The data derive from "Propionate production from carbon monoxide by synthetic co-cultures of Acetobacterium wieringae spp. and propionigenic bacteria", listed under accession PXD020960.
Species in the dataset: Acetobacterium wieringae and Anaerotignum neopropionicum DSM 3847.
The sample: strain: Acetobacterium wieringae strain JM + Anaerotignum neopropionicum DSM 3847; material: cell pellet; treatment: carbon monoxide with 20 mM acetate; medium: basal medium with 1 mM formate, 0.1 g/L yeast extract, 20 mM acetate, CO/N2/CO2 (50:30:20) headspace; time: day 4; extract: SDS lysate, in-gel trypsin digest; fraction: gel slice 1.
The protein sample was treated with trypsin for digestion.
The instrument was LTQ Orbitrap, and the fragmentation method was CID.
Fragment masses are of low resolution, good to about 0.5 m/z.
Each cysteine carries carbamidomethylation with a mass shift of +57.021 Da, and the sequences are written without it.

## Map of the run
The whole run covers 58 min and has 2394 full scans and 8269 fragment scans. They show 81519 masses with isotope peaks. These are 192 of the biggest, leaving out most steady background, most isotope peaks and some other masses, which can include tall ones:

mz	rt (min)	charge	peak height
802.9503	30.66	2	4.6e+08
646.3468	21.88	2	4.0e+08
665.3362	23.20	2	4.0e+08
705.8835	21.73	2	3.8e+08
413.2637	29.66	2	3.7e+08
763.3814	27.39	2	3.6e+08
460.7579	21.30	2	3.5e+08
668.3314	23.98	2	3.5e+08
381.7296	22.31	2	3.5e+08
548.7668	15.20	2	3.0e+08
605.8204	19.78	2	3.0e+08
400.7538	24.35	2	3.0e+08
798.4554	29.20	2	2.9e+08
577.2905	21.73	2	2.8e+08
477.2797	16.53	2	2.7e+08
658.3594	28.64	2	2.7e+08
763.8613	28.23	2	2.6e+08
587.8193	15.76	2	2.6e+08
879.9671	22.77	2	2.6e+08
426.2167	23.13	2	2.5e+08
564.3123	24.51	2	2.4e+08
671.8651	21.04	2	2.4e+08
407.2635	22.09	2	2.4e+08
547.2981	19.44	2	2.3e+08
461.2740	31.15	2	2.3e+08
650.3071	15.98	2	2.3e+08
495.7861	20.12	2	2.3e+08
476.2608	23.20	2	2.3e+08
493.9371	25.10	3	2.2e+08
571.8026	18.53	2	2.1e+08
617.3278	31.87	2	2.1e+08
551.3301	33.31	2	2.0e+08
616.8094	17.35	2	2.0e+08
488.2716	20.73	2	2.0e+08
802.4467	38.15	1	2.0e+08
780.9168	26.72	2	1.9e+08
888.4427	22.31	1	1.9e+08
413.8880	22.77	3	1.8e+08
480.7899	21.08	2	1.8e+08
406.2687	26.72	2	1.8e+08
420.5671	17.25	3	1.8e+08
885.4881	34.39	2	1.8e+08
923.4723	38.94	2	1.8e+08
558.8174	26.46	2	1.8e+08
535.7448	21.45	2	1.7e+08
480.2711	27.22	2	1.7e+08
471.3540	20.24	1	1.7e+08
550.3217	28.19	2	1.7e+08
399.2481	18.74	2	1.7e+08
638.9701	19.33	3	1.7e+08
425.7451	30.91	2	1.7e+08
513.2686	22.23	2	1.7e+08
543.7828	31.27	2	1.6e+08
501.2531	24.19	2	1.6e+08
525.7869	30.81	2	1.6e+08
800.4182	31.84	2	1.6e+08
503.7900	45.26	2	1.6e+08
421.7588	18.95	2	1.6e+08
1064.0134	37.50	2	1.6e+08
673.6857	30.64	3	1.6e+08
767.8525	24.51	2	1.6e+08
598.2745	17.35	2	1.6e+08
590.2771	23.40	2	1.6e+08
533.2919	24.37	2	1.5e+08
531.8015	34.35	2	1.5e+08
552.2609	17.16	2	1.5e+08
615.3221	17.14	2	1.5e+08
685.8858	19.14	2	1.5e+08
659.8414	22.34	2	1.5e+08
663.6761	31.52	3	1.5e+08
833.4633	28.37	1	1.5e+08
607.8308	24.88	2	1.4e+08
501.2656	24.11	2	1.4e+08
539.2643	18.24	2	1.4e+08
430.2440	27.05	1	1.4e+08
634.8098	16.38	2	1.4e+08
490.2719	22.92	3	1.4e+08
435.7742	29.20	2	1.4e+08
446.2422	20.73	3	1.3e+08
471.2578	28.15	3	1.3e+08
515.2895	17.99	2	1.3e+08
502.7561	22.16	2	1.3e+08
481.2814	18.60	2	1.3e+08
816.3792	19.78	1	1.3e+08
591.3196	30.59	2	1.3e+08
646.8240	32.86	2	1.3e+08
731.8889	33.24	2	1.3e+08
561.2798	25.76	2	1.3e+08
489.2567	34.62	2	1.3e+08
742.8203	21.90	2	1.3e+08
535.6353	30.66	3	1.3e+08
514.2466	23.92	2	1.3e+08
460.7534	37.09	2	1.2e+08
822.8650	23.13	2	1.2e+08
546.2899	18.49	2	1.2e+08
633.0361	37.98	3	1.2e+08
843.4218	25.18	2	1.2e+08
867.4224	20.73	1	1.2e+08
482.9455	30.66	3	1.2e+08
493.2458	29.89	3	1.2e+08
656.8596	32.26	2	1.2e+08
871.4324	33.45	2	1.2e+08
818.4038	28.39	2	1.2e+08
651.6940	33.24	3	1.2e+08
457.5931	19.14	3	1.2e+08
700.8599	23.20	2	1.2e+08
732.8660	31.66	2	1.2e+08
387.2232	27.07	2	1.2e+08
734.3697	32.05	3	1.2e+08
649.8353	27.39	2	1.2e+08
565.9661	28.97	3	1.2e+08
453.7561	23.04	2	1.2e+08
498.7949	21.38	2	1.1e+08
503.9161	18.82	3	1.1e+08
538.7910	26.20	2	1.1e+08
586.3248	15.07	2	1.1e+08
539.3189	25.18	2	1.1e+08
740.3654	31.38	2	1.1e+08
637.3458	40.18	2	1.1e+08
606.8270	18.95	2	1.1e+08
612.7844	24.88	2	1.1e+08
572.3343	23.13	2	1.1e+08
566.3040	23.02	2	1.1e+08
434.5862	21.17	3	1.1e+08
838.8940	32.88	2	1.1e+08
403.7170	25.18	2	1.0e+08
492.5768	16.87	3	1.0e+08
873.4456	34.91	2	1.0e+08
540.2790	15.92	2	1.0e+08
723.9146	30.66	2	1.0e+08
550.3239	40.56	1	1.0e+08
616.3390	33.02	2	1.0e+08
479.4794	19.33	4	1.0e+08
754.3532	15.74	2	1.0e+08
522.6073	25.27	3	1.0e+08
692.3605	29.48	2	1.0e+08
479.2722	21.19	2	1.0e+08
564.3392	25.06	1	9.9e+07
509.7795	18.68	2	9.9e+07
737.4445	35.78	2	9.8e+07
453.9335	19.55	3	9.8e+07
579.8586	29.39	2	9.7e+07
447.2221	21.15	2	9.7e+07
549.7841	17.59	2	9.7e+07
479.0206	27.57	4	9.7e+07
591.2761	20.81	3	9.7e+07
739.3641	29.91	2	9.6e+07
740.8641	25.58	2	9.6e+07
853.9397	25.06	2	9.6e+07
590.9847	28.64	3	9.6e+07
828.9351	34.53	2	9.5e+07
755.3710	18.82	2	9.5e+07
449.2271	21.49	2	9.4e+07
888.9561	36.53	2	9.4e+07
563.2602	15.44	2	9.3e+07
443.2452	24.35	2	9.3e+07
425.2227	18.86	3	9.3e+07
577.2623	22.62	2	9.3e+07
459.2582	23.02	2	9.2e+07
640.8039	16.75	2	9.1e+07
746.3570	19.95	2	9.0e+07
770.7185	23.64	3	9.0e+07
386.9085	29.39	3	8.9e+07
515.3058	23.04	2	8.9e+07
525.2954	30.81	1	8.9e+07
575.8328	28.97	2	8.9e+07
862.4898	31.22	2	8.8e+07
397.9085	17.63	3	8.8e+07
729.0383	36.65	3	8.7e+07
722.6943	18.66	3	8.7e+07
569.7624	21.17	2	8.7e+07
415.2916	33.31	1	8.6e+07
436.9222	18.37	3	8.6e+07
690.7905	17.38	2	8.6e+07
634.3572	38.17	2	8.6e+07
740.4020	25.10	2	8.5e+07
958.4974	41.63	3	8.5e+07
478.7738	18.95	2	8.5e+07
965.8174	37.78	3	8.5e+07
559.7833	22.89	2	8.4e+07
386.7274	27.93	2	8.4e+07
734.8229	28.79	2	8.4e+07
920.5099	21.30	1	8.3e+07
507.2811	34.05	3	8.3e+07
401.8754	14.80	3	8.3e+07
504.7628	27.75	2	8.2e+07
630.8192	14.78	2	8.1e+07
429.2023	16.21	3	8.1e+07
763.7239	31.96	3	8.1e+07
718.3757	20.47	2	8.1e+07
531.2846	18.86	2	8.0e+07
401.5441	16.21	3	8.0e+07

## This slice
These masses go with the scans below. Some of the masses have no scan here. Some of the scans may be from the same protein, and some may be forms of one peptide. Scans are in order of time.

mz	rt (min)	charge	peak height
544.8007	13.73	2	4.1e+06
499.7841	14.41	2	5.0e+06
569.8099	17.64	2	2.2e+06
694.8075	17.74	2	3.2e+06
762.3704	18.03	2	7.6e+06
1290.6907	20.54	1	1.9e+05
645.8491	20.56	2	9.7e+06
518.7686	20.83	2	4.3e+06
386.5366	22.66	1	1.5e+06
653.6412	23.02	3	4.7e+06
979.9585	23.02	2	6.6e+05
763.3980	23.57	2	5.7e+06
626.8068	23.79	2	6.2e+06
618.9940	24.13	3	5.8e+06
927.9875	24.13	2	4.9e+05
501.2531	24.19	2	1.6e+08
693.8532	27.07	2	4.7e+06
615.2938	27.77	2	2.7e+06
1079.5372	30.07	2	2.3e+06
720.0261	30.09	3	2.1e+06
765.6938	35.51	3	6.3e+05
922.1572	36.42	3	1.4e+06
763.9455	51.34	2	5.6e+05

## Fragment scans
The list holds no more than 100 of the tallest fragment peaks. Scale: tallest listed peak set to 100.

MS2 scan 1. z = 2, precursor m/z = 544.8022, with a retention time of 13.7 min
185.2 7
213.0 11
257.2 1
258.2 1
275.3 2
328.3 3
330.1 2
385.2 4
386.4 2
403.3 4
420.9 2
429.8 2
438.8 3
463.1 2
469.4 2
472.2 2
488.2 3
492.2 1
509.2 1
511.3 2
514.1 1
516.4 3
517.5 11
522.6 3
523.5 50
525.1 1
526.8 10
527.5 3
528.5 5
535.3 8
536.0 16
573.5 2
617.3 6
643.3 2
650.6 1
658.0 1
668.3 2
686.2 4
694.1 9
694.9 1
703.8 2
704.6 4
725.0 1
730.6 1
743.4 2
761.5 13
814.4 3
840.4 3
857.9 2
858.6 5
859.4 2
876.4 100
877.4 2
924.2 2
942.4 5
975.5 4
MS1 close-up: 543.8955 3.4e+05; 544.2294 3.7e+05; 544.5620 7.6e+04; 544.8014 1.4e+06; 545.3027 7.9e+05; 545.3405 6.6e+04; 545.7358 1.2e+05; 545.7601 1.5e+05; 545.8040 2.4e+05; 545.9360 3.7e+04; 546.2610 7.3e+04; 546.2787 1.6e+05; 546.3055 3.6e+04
Possible sequences:
- IVDGSTLQQK | very strong
Interpreted peaks:
- 876.4: y8
- 536.0: precursor-18^2+
- 761.5: y7
- 213.0: b2
- 185.2: a2
- 617.3: y5
- 942.4: b9
- 403.3: y3
- 975.5: y9
- 488.2: y9^2+
- 516.4: y4
- 814.4: b8
- 328.3: b3
- 438.8: y8^2+
- 668.3: b7-18
- 275.3: y2
- 877.4: y8 isotope

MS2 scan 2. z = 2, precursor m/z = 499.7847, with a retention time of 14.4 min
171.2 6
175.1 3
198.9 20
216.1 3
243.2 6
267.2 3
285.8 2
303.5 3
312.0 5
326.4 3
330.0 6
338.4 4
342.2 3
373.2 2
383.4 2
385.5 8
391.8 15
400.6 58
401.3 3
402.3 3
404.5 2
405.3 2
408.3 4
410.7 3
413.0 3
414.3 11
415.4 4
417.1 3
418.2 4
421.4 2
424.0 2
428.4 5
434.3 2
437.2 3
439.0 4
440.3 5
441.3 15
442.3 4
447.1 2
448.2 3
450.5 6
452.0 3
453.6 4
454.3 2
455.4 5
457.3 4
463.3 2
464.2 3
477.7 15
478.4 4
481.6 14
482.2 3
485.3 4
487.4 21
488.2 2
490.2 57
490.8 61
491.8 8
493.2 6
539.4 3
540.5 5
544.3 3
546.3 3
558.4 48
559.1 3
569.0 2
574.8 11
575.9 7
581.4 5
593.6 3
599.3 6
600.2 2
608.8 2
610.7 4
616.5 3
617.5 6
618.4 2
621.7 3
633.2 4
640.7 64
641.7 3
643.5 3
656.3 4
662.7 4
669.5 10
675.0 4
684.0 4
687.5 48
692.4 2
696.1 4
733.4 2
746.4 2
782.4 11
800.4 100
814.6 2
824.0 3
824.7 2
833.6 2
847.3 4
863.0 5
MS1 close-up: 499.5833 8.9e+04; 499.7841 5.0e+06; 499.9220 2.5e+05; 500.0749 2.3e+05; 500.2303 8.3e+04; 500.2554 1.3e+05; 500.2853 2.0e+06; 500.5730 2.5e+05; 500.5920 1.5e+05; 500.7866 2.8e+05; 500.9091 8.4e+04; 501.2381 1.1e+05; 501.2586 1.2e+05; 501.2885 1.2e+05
Possible sequences:
- VVIEGTPQR | very strong
Interpreted peaks:
- 800.4: y7
- 490.8: precursor-18^2+
- 400.6: y7^2+ or y3
- 558.4: y5
- 687.5: y6
- 198.9: b2
- 441.3: b4
- 391.8: y7-18^2+
- 782.4: y7-18
- 669.5: y6-18
- 599.3: b6
- 171.2: a2
- 581.4: b6-18
- 442.3: b4 isotope
- 175.1: y1
- 600.2: b6 isotope

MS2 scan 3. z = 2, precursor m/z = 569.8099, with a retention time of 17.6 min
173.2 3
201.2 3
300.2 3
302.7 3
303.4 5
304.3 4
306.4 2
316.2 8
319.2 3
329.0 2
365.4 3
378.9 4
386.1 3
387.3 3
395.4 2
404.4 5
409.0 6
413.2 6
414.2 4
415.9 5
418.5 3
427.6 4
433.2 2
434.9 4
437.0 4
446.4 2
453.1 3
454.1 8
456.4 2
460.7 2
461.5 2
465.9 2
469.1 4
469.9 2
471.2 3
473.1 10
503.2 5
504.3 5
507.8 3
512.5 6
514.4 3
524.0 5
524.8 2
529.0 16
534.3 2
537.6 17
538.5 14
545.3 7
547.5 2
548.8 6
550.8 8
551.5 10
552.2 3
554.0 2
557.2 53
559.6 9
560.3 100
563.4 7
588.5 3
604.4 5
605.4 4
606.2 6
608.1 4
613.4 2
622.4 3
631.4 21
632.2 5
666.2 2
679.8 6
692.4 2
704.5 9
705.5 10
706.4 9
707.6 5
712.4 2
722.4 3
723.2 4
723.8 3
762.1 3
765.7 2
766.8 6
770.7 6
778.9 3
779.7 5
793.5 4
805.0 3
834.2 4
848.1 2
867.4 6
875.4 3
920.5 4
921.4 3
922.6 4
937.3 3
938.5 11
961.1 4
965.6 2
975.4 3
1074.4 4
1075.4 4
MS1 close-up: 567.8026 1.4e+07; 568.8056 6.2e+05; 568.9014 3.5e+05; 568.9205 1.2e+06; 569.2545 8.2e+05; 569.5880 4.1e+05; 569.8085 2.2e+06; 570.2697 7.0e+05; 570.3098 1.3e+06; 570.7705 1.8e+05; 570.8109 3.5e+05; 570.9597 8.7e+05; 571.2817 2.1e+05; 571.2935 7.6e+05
Possible sequences:
- SLANSGTVYVK | very strong
Interpreted peaks:
- 560.3: precursor-18^2+
- 631.4: b7
- 938.5: y9
- 473.1: b5
- 867.4: y8
- 632.2: b7 isotope
- 875.4: b9-18
- 386.1: b4
- 173.2: a2
- 201.2: b2
- 712.4: b8-18

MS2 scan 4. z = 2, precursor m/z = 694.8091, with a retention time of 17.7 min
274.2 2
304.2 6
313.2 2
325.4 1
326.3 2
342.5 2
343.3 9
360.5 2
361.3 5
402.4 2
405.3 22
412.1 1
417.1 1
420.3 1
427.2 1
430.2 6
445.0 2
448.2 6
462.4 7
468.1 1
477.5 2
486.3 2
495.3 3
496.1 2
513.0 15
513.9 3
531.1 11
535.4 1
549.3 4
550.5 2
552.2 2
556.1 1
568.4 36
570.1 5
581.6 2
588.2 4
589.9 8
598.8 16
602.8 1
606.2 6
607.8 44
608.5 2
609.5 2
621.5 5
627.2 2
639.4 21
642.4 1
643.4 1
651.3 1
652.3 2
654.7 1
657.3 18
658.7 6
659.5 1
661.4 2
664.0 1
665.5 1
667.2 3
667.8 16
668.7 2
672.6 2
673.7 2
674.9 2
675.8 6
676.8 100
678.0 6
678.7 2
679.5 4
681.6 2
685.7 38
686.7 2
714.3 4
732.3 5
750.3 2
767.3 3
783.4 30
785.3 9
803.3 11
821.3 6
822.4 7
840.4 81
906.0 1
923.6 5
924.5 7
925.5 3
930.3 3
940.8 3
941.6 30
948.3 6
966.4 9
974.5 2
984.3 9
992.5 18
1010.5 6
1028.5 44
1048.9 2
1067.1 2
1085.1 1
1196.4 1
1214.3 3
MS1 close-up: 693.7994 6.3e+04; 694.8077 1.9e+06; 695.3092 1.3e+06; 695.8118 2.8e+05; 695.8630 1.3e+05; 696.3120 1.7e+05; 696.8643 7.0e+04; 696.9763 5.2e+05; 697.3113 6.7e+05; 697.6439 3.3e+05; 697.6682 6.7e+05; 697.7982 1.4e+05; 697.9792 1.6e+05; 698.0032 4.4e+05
Possible sequences:
- SSWSTGSGAYTER | very strong
Interpreted peaks:
- 840.4: y8
- 1028.5: y10
- 607.8: y11^2+
- 685.7: precursor-18^2+
- 568.4: y4
- 941.6: y9
- 783.4: y7
- 405.3: y3
- 639.4: y5
- 598.8: y11-18^2+
- 803.3: b9-18
- 966.4: b10-18
- 343.3: b3-18
- 924.5: y9-17
- 822.4: y8-18
- 448.2: b4
- 821.3: b9
- 1010.5: y10-18
- 430.2: b4-18
- 606.2: b6
- 304.2: y2
- 361.3: b3
- 732.3: b8-18
- 923.6: y9-18
- 549.3: b5
- 588.2: b6-18
- 925.5: y9-17 isotope
- 750.3: b8
- 550.5: b5 isotope

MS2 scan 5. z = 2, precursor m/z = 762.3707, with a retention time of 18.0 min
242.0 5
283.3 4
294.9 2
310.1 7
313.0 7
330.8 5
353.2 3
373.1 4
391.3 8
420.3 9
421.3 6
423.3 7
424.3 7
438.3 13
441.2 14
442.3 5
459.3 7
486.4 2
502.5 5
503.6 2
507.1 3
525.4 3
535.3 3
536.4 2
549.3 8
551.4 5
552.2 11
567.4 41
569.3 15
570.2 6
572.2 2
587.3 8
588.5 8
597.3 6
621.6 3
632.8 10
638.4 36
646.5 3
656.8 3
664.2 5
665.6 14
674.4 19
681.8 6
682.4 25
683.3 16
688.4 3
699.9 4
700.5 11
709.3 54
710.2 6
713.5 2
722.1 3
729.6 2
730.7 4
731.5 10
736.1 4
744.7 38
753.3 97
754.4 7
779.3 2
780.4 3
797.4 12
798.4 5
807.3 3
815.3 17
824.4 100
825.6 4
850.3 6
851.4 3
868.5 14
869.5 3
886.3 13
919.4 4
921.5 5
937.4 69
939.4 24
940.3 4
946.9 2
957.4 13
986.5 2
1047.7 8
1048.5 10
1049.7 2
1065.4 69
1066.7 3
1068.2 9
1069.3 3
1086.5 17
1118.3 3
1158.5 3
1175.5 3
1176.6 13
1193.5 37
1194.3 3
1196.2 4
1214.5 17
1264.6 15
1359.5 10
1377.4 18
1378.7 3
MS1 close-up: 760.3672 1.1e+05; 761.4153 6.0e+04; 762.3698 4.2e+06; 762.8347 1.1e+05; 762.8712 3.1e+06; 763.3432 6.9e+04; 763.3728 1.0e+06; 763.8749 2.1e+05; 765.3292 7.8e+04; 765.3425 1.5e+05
Possible sequences:
- TGTAQQLDAAEQYK | very strong
Interpreted peaks:
- 824.4: y7
- 753.3: precursor-18^2+
- 1065.4: y9
- 937.4: y8
- 709.3: y6
- 567.4: y4
- 1193.5: y10
- 638.4: y5
- 682.4: b7-18
- 939.4: b10-18
- 674.4: y12-18^2+
- 1377.4: b13
- 815.3: b8
- 1086.5: b11
- 1214.5: b12
- 569.3: b6-18
- 1264.6: y11
- 441.2: b5-18
- 868.5: b9-18
- 957.4: b10
- 438.3: y3
- 1176.6: y10-17
- 886.3: b9
- 797.4: b8-18
- 700.5: b7
- 1359.5: b13-18
- 1048.5: y9-17
- 632.8: y11^2+
- 420.3: y3-18
- 588.5: y10-18^2+
- 549.3: y4-18
- 587.3: b6
- 459.3: b5
- 310.1: y2
- 313.0: b4-18
- 710.2: y6 isotope
- 242.0: b3-18
- 825.6: y7 isotope
- 919.4: y8-18
- 1175.5: y10-18
- 1194.3: y10 isotope
- 807.3: y7-17

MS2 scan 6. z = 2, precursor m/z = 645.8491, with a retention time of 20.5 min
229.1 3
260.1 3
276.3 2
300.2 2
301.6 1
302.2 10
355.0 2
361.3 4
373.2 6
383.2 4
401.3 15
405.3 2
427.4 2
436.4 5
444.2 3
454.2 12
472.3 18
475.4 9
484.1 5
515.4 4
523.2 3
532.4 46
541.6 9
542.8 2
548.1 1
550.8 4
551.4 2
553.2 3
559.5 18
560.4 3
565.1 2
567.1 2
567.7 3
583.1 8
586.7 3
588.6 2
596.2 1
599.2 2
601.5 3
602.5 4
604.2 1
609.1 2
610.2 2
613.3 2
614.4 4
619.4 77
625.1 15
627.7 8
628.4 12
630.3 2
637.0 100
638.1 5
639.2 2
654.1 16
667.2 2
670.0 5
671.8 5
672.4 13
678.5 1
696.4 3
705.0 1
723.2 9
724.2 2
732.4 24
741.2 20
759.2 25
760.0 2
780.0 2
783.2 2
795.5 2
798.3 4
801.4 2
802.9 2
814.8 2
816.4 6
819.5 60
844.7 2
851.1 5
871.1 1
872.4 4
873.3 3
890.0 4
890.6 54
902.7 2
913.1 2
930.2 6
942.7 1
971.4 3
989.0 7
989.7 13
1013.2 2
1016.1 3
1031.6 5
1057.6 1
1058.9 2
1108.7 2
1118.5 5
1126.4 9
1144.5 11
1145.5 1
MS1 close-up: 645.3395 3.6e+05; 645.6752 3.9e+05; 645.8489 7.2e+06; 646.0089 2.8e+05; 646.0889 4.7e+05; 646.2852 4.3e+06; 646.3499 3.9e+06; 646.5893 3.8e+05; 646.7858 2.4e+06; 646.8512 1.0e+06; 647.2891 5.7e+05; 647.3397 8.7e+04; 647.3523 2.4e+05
Possible sequences:
- TAEVASLSGNTLK | very strong
Interpreted peaks:
- 637.0: precursor-18^2+
- 619.4: y6
- 819.5: y8
- 890.6: y9
- 532.4: y5
- 732.4: y7
- 472.3: b5
- 401.3: b4
- 989.7: y10
- 672.4: b7
- 454.2: b5-18
- 302.2: b3
- 475.4: y4
- 373.2: a4
- 816.4: b9
- 1031.6: b11
- 361.3: y3
- 515.4: y5-17
- 383.2: b4-18
- 801.4: y8-18

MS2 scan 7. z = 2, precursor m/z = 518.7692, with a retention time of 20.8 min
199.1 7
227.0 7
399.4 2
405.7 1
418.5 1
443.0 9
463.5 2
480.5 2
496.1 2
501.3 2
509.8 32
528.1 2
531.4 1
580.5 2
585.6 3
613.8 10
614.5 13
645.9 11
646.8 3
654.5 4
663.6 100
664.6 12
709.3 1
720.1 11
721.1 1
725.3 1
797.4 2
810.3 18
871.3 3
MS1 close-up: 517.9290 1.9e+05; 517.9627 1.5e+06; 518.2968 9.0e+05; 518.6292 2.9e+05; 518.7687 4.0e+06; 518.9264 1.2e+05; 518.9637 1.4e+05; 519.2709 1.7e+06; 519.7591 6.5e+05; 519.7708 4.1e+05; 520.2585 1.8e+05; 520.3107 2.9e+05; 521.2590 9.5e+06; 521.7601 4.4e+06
Possible sequences:
- ILTEDGNKF | very strong
Interpreted peaks:
- 509.8: precursor-18^2+
- 810.3: y7
- 227.0: b2
- 199.1: a2
- 871.3: b8

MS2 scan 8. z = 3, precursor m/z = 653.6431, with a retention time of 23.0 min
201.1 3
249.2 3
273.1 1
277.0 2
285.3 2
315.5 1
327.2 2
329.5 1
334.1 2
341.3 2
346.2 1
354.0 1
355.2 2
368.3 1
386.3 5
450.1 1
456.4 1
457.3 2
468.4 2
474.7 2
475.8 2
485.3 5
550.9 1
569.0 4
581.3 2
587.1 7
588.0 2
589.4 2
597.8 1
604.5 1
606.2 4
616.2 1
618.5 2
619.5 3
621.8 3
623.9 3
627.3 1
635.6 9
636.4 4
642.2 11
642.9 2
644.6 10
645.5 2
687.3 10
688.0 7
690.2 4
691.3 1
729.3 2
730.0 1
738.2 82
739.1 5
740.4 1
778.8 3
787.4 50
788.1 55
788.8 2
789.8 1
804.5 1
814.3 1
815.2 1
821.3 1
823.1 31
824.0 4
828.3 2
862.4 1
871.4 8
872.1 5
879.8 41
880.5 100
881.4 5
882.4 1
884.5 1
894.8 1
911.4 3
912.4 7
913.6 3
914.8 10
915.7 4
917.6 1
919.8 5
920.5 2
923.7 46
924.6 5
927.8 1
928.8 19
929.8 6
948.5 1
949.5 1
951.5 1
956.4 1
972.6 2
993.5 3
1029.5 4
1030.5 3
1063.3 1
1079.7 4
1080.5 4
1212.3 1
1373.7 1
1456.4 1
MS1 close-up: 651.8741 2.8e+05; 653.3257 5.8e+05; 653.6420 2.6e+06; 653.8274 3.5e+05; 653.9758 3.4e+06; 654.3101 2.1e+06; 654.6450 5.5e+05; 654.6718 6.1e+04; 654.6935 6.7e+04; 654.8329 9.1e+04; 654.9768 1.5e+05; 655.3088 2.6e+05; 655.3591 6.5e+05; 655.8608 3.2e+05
Possible sequences:
- LSNAVTYFDTNDDNNKK | very strong
Interpreted peaks:
- 738.2: y12^2+
- 787.4: y13^2+
- 923.7: y16^2+
- 879.8: y15^2+
- 823.1: y14^2+
- 914.8: y16-18^2+ or y16-17^2+
- 687.3: y11^2+
- 587.1: y15^3+
- 386.3: b4
- 993.5: b9-18
- 201.1: b2

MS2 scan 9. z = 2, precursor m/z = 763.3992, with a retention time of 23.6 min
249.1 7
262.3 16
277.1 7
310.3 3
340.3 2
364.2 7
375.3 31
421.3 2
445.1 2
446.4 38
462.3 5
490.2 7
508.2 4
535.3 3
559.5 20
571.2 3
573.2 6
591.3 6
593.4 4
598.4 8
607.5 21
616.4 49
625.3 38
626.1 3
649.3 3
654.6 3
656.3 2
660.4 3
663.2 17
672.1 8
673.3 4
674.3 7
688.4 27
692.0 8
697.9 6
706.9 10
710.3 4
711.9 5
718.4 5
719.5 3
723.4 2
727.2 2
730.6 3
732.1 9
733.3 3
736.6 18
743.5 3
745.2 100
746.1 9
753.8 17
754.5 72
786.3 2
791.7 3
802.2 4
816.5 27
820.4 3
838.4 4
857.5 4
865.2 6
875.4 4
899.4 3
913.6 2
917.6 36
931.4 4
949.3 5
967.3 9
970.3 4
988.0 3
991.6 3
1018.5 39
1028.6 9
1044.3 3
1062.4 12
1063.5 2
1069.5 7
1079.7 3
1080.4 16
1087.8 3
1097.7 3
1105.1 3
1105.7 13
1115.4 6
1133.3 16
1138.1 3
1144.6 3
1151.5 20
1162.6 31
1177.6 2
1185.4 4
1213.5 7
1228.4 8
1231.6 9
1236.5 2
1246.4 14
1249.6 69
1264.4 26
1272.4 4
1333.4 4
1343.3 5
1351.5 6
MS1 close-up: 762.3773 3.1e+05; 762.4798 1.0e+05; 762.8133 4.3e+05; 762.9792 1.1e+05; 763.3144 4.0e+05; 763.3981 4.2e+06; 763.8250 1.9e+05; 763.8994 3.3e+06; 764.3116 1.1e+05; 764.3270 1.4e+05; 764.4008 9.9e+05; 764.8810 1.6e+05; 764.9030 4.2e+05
Possible sequences:
- LYSGSTTQELALSR | very strong
Interpreted peaks:
- 754.5: precursor-18^2+
- 1249.6: y12
- 616.4: y12-18^2+
- 1018.5: y9
- 446.4: y4
- 625.3: y12^2+
- 917.6: y8
- 1162.6: y11
- 375.3: y3
- 816.5: y7
- 688.4: y6
- 1264.4: b12
- 559.5: y5
- 1151.5: b11
- 262.3: y2
- 1080.4: b10
- 1105.7: y10
- 1062.4: b10-18
- 706.9: y13^2+
- 1231.6: y12-18
- 967.3: b9
- 277.1: b2
- 490.2: b5-18
- 249.1: a2
- 364.2: b3
- 591.3: b6-18
- 838.4: b8
- 710.3: b7
- 508.2: b5
- 820.4: b8-18
- 1144.6: y11-18
- 421.3: b4

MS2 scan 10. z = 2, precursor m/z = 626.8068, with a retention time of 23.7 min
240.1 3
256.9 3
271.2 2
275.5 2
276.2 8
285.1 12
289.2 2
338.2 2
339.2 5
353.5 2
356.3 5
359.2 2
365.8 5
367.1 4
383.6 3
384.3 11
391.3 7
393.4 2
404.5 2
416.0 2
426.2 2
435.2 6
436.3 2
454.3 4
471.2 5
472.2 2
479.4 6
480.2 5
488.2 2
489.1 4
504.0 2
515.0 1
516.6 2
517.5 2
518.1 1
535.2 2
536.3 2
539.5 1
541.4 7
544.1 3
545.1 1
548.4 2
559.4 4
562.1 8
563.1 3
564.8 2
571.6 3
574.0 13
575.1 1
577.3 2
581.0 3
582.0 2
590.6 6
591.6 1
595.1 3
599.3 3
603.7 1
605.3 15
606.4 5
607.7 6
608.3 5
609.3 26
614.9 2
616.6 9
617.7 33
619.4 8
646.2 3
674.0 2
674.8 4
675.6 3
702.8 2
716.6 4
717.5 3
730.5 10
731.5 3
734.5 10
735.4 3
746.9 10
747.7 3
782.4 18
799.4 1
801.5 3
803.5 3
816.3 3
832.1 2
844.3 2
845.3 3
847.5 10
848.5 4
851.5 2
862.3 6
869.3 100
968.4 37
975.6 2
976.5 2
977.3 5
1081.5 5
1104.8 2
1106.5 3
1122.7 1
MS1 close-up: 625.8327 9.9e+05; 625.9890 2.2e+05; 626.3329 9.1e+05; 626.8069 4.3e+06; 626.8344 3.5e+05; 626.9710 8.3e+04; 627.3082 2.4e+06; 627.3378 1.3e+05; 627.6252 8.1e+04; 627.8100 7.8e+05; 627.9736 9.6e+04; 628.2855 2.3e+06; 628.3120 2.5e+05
Possible sequences:
- GNLVSYDIDEK | very strong
Interpreted peaks:
- 869.3: y7
- 968.4: y8
- 617.7: precursor-18^2+
- 782.4: y6
- 285.1: b3
- 384.3: b4
- 619.4: y5
- 276.2: y2
- 391.3: y3
- 356.3: a4
- 1081.5: y9
- 471.2: b5
- 454.3: b5-17
- 367.1: b4-17
- 1106.5: b10
- 472.2: b5 isotope

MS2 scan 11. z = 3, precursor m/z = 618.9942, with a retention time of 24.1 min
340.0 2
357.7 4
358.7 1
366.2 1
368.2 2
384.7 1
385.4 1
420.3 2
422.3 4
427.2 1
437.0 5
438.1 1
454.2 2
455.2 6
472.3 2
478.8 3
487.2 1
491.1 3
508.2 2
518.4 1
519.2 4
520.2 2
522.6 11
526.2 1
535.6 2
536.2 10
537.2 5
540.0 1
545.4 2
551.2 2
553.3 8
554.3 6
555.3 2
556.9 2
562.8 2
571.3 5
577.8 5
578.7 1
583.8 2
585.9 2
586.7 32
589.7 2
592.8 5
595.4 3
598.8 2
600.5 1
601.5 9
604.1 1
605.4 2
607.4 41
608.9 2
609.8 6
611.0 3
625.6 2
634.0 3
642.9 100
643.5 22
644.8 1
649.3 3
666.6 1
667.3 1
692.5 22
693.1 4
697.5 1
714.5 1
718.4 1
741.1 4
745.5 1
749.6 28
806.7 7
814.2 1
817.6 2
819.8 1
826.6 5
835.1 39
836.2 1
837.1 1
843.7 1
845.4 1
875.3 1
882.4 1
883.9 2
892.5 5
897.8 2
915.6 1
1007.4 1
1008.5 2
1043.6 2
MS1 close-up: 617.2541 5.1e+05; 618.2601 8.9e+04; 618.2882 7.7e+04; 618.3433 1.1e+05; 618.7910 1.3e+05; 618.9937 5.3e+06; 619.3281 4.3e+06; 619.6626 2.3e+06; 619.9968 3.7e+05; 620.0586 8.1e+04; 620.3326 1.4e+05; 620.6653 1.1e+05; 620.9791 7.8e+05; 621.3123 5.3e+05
Possible sequences:
- ADGNNVIQSIEARPTAAK | very strong
Interpreted peaks:
- 642.9: y12^2+
- 835.1: y16^2+
- 586.7: y11^2+
- 749.6: y14^2+
- 692.5: y13^2+
- 643.5: y6
- 522.6: y10^2+
- 553.3: b6-18
- 806.7: y15^2+
- 455.2: b5-17
- 892.5: y17^2+
- 478.8: y9^2+
- 1043.6: y10
- 340.0: b4-18
- 472.3: b5

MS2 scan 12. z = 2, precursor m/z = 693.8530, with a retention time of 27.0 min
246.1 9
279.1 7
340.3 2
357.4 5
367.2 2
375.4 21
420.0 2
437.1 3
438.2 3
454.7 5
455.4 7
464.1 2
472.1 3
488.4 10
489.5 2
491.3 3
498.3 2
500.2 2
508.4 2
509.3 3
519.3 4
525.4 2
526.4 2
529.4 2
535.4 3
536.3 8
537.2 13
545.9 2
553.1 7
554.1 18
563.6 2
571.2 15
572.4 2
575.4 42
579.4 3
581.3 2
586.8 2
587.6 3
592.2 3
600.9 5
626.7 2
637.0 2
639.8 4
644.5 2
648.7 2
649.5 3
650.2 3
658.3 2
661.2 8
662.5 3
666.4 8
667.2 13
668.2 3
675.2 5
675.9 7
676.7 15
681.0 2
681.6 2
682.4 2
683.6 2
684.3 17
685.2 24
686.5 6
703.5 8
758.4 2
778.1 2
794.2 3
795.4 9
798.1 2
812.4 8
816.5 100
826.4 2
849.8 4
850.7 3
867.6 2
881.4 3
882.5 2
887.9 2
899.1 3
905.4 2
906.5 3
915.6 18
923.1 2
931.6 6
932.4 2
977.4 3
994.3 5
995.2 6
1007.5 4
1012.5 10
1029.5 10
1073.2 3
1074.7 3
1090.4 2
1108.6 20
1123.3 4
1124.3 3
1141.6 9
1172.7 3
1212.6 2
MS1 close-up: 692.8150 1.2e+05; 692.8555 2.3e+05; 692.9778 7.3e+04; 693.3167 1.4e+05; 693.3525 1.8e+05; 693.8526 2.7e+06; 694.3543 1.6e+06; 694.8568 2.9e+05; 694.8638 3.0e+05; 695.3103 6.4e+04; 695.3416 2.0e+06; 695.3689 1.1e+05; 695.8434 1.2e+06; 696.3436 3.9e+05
Possible sequences:
- ADGNNVIQSIEAR | very strong
Interpreted peaks:
- 816.5: y7
- 575.4: y5
- 375.4: y3
- 915.6: y8
- 554.1: b6-17
- 684.3: b7
- 571.2: b6
- 667.2: b7-17
- 1012.5: b10
- 488.4: y4
- 1029.5: y9
- 246.1: y2
- 795.4: b8-17
- 1141.6: b11
- 666.4: b7-18
- 703.5: y6
- 812.4: b8
- 472.1: b5
- 668.2: b7-17 isotope
- 881.4: b9-18
- 489.5: y4 isotope
- 1212.6: b12

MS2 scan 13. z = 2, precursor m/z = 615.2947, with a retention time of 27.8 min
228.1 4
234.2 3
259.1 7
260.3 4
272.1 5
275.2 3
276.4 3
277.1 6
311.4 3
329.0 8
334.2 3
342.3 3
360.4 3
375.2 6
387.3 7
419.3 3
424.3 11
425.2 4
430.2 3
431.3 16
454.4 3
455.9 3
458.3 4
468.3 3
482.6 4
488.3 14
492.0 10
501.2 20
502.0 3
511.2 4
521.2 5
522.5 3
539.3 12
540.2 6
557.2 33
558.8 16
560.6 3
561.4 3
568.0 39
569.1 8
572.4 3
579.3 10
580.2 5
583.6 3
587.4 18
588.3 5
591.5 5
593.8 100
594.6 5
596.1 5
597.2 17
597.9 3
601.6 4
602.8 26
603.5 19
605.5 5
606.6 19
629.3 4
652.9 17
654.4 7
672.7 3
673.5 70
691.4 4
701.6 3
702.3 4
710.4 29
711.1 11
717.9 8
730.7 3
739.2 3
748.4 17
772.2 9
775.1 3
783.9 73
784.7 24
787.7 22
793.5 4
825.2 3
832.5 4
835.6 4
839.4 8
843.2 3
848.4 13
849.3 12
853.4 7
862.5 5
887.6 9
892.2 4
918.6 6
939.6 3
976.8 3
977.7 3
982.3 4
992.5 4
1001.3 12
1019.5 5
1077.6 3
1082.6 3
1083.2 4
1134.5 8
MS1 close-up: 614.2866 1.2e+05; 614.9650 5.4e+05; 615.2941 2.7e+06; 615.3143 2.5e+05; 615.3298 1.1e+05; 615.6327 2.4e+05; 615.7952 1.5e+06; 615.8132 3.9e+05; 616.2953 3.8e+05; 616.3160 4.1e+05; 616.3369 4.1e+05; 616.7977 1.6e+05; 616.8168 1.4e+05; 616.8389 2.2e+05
Possible sequences:
- DINDVPWDGAK | very strong
Interpreted peaks:
- 673.5: y6
- 557.2: b5
- 501.2: y9^2+
- 606.6: precursor-18^2+
- 539.3: b5-18
- 1001.3: y9
- 772.2: y7
- 887.6: y8
- 458.3: b4
- 430.2: a4
- 275.2: y3

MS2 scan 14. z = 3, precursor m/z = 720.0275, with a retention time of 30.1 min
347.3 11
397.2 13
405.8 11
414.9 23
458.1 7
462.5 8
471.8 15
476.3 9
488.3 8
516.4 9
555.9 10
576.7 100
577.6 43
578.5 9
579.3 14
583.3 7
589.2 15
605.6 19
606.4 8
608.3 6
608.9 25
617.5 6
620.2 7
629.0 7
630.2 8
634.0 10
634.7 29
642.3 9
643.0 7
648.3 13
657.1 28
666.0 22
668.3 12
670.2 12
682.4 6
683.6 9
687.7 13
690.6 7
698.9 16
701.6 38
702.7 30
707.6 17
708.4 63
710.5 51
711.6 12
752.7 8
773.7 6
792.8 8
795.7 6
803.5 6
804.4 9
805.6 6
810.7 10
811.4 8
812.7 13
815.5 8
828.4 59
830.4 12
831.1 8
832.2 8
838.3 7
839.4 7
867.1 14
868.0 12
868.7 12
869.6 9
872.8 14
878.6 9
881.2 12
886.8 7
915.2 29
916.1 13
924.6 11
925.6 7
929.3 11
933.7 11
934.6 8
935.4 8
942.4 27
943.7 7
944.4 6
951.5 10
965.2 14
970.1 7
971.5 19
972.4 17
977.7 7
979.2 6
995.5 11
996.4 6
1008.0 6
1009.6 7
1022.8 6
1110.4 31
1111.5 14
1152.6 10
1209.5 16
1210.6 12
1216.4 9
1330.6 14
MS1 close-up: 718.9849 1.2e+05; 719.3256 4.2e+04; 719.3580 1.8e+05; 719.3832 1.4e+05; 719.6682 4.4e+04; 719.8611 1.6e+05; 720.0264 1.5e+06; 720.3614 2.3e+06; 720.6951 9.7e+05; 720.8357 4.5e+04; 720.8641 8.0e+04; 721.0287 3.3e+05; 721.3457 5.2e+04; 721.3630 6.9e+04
Possible sequences:
- LGIINGDTGNNFNPTNNINR | strong
Interpreted peaks:
- 828.4: y7
- 942.4: y8
- 608.9: b12^2+
- 414.9: y7^2+
- 666.0: b13^2+
- 471.8: y8^2+
- 1330.6: b13
- 687.7: y12^2+
- 397.2: b4
- 881.2: y16^2+
- 516.4: y4
- 1216.4: b12
- 811.4: y7-17
- 630.2: y5
- 935.4: b18^2+

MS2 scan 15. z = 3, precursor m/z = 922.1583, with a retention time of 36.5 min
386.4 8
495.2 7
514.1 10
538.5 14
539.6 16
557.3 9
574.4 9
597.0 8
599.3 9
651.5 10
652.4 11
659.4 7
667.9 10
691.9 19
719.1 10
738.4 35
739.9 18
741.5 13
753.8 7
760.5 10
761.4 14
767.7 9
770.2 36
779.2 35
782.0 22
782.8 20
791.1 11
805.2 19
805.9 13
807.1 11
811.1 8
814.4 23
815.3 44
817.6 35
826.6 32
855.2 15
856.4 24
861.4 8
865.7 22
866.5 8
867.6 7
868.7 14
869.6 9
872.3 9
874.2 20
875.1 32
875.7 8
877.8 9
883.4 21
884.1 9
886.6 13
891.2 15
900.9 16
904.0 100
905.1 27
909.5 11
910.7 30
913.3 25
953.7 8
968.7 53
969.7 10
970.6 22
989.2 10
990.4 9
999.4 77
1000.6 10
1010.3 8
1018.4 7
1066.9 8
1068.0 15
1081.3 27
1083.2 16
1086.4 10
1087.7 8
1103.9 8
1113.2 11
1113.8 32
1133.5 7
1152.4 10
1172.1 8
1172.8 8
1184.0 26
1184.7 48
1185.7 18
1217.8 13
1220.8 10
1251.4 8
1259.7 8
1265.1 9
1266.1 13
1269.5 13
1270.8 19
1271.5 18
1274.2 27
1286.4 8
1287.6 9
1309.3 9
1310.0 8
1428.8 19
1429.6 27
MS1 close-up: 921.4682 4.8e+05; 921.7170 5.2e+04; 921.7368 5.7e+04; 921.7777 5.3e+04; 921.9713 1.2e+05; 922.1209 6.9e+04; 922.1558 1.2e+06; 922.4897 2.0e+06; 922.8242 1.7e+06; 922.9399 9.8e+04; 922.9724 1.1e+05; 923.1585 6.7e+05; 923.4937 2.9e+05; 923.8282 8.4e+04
Possible sequences:
- ILTEDGNKFTFNTVANPTINISGVAK | strong
Interpreted peaks:
- 999.4: y10
- 1184.7: y12
- 770.2: y22^3+
- 817.6: b15-18^2+
- 826.6: b15^2+
- 1113.8: y11
- 1274.2: b24^2+
- 883.4: b16^2+
- 874.2: y17^2+
- 1185.7: y12 isotope
- 791.1: b14^2+
- 1000.6: y10 isotope
- 574.4: y6
- 1310.0: b25^2+
- 1018.4: b9

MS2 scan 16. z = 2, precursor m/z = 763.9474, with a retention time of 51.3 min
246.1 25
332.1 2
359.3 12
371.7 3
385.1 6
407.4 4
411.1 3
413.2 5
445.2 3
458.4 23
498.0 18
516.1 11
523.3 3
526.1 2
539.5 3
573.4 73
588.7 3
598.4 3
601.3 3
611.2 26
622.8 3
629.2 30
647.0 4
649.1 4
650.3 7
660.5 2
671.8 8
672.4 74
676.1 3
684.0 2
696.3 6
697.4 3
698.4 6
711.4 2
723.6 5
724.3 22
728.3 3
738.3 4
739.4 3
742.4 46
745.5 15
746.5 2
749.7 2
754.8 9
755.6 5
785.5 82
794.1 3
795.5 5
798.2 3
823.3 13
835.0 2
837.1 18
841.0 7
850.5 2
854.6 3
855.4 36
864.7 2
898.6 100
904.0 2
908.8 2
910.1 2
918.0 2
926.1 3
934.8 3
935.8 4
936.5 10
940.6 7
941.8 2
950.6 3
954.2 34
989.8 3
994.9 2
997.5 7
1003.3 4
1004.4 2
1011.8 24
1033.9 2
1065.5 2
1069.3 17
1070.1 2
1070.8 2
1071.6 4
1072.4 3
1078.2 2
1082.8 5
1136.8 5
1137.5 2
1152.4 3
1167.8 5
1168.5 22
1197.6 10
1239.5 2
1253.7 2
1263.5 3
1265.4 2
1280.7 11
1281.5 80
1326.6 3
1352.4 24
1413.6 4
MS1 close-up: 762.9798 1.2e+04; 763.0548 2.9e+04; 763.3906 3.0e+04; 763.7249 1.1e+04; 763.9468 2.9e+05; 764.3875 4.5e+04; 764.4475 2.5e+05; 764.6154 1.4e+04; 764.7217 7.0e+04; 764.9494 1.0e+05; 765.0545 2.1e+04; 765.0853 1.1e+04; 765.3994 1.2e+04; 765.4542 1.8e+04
Possible sequences:
- ISEDAIILVDVLAR | very strong
Interpreted peaks:
- 898.6: y8
- 785.5: y7
- 1281.5: b12
- 672.4: y6
- 573.4: y5
- 742.4: b7
- 855.4: b8
- 629.2: b6
- 611.2: b6-18
- 246.1: y2
- 1011.8: y9
- 458.4: y4
- 1168.5: b11
- 724.3: b7-18
- 1069.3: b10
- 359.3: y3
- 516.1: b5
- 936.5: b9-18
- 1197.6: y11
- 754.8: precursor-18^2+
- 1413.6: y13
- 601.3: a6
- 445.2: b4
- 1326.6: y12
- 1070.1: b10 isotope

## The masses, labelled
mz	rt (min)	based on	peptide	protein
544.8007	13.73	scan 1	IVDGSTLQQK	Endo-1,4-beta-xylanase A (A0A136WIQ2)
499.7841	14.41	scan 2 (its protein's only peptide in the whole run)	VVIEGTPQR	rpmB (rests on one peptide)
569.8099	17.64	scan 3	SLANSGTVYVK	Endo-1,4-beta-xylanase A (A0A136WIQ2)
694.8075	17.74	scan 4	SSWSTGSGAYTER	Endo-1,4-beta-xylanase A (A0A136WIQ2)
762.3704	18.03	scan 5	TGTAQQLDAAEQYK	Endo-1,4-beta-xylanase A (A0A136WIQ2)
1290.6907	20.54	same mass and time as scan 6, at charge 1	TAEVASLSGNTLK	Endo-1,4-beta-xylanase A (A0A136WIQ2)
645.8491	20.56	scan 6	TAEVASLSGNTLK	Endo-1,4-beta-xylanase A (A0A136WIQ2)
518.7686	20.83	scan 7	ILTEDGNKF	Endo-1,4-beta-xylanase A (A0A136WIQ2)
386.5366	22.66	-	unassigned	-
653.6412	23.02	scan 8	LSNAVTYFDTNDDNNKK	Endo-1,4-beta-xylanase A (A0A136WIQ2)
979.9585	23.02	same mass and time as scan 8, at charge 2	LSNAVTYFDTNDDNNKK	Endo-1,4-beta-xylanase A (A0A136WIQ2)
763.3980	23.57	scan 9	LYSGSTTQELALSR	Endo-1,4-beta-xylanase A (A0A136WIQ2)
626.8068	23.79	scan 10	GNLVSYDIDEK	Endo-1,4-beta-xylanase A (A0A136WIQ2)
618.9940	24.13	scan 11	ADGNNVIQSIEARPTAAK	Endo-1,4-beta-xylanase A (A0A136WIQ2)
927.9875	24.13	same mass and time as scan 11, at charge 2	ADGNNVIQSIEARPTAAK	Endo-1,4-beta-xylanase A (A0A136WIQ2)
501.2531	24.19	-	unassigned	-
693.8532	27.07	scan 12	ADGNNVIQSIEAR	Endo-1,4-beta-xylanase A (A0A136WIQ2)
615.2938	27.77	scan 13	DINDVPWDGAK	Endo-1,4-beta-xylanase A (A0A136WIQ2)
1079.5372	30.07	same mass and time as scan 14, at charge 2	LGIINGDTGNNFNPTNNINR	Endo-1,4-beta-xylanase A (A0A136WIQ2)
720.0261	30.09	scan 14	LGIINGDTGNNFNPTNNINR	Endo-1,4-beta-xylanase A (A0A136WIQ2)
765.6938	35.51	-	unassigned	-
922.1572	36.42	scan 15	ILTEDGNKFTFNTVANPTINISGVAK	Endo-1,4-beta-xylanase A (A0A136WIQ2)
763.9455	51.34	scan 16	ISEDAIILVDVLAR	Endo-1,4-beta-xylanase A (A0A136WIQ2)

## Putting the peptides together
- Scans 1, 3, 4, 5, 6, 7, 8, 9, 10, 11, 12, 13, 14, 15 and 16: 15 peptides of Endo-1,4-beta-xylanase A (xynA1_6, A0A136WIQ2, Anaerotignum neopropionicum). These scans cover residues 29-39, 81-94, 173-206, 263-276, 297-306, 454-464, 542-558, 581-606, 677-705 and 866-891 of its 918 residues.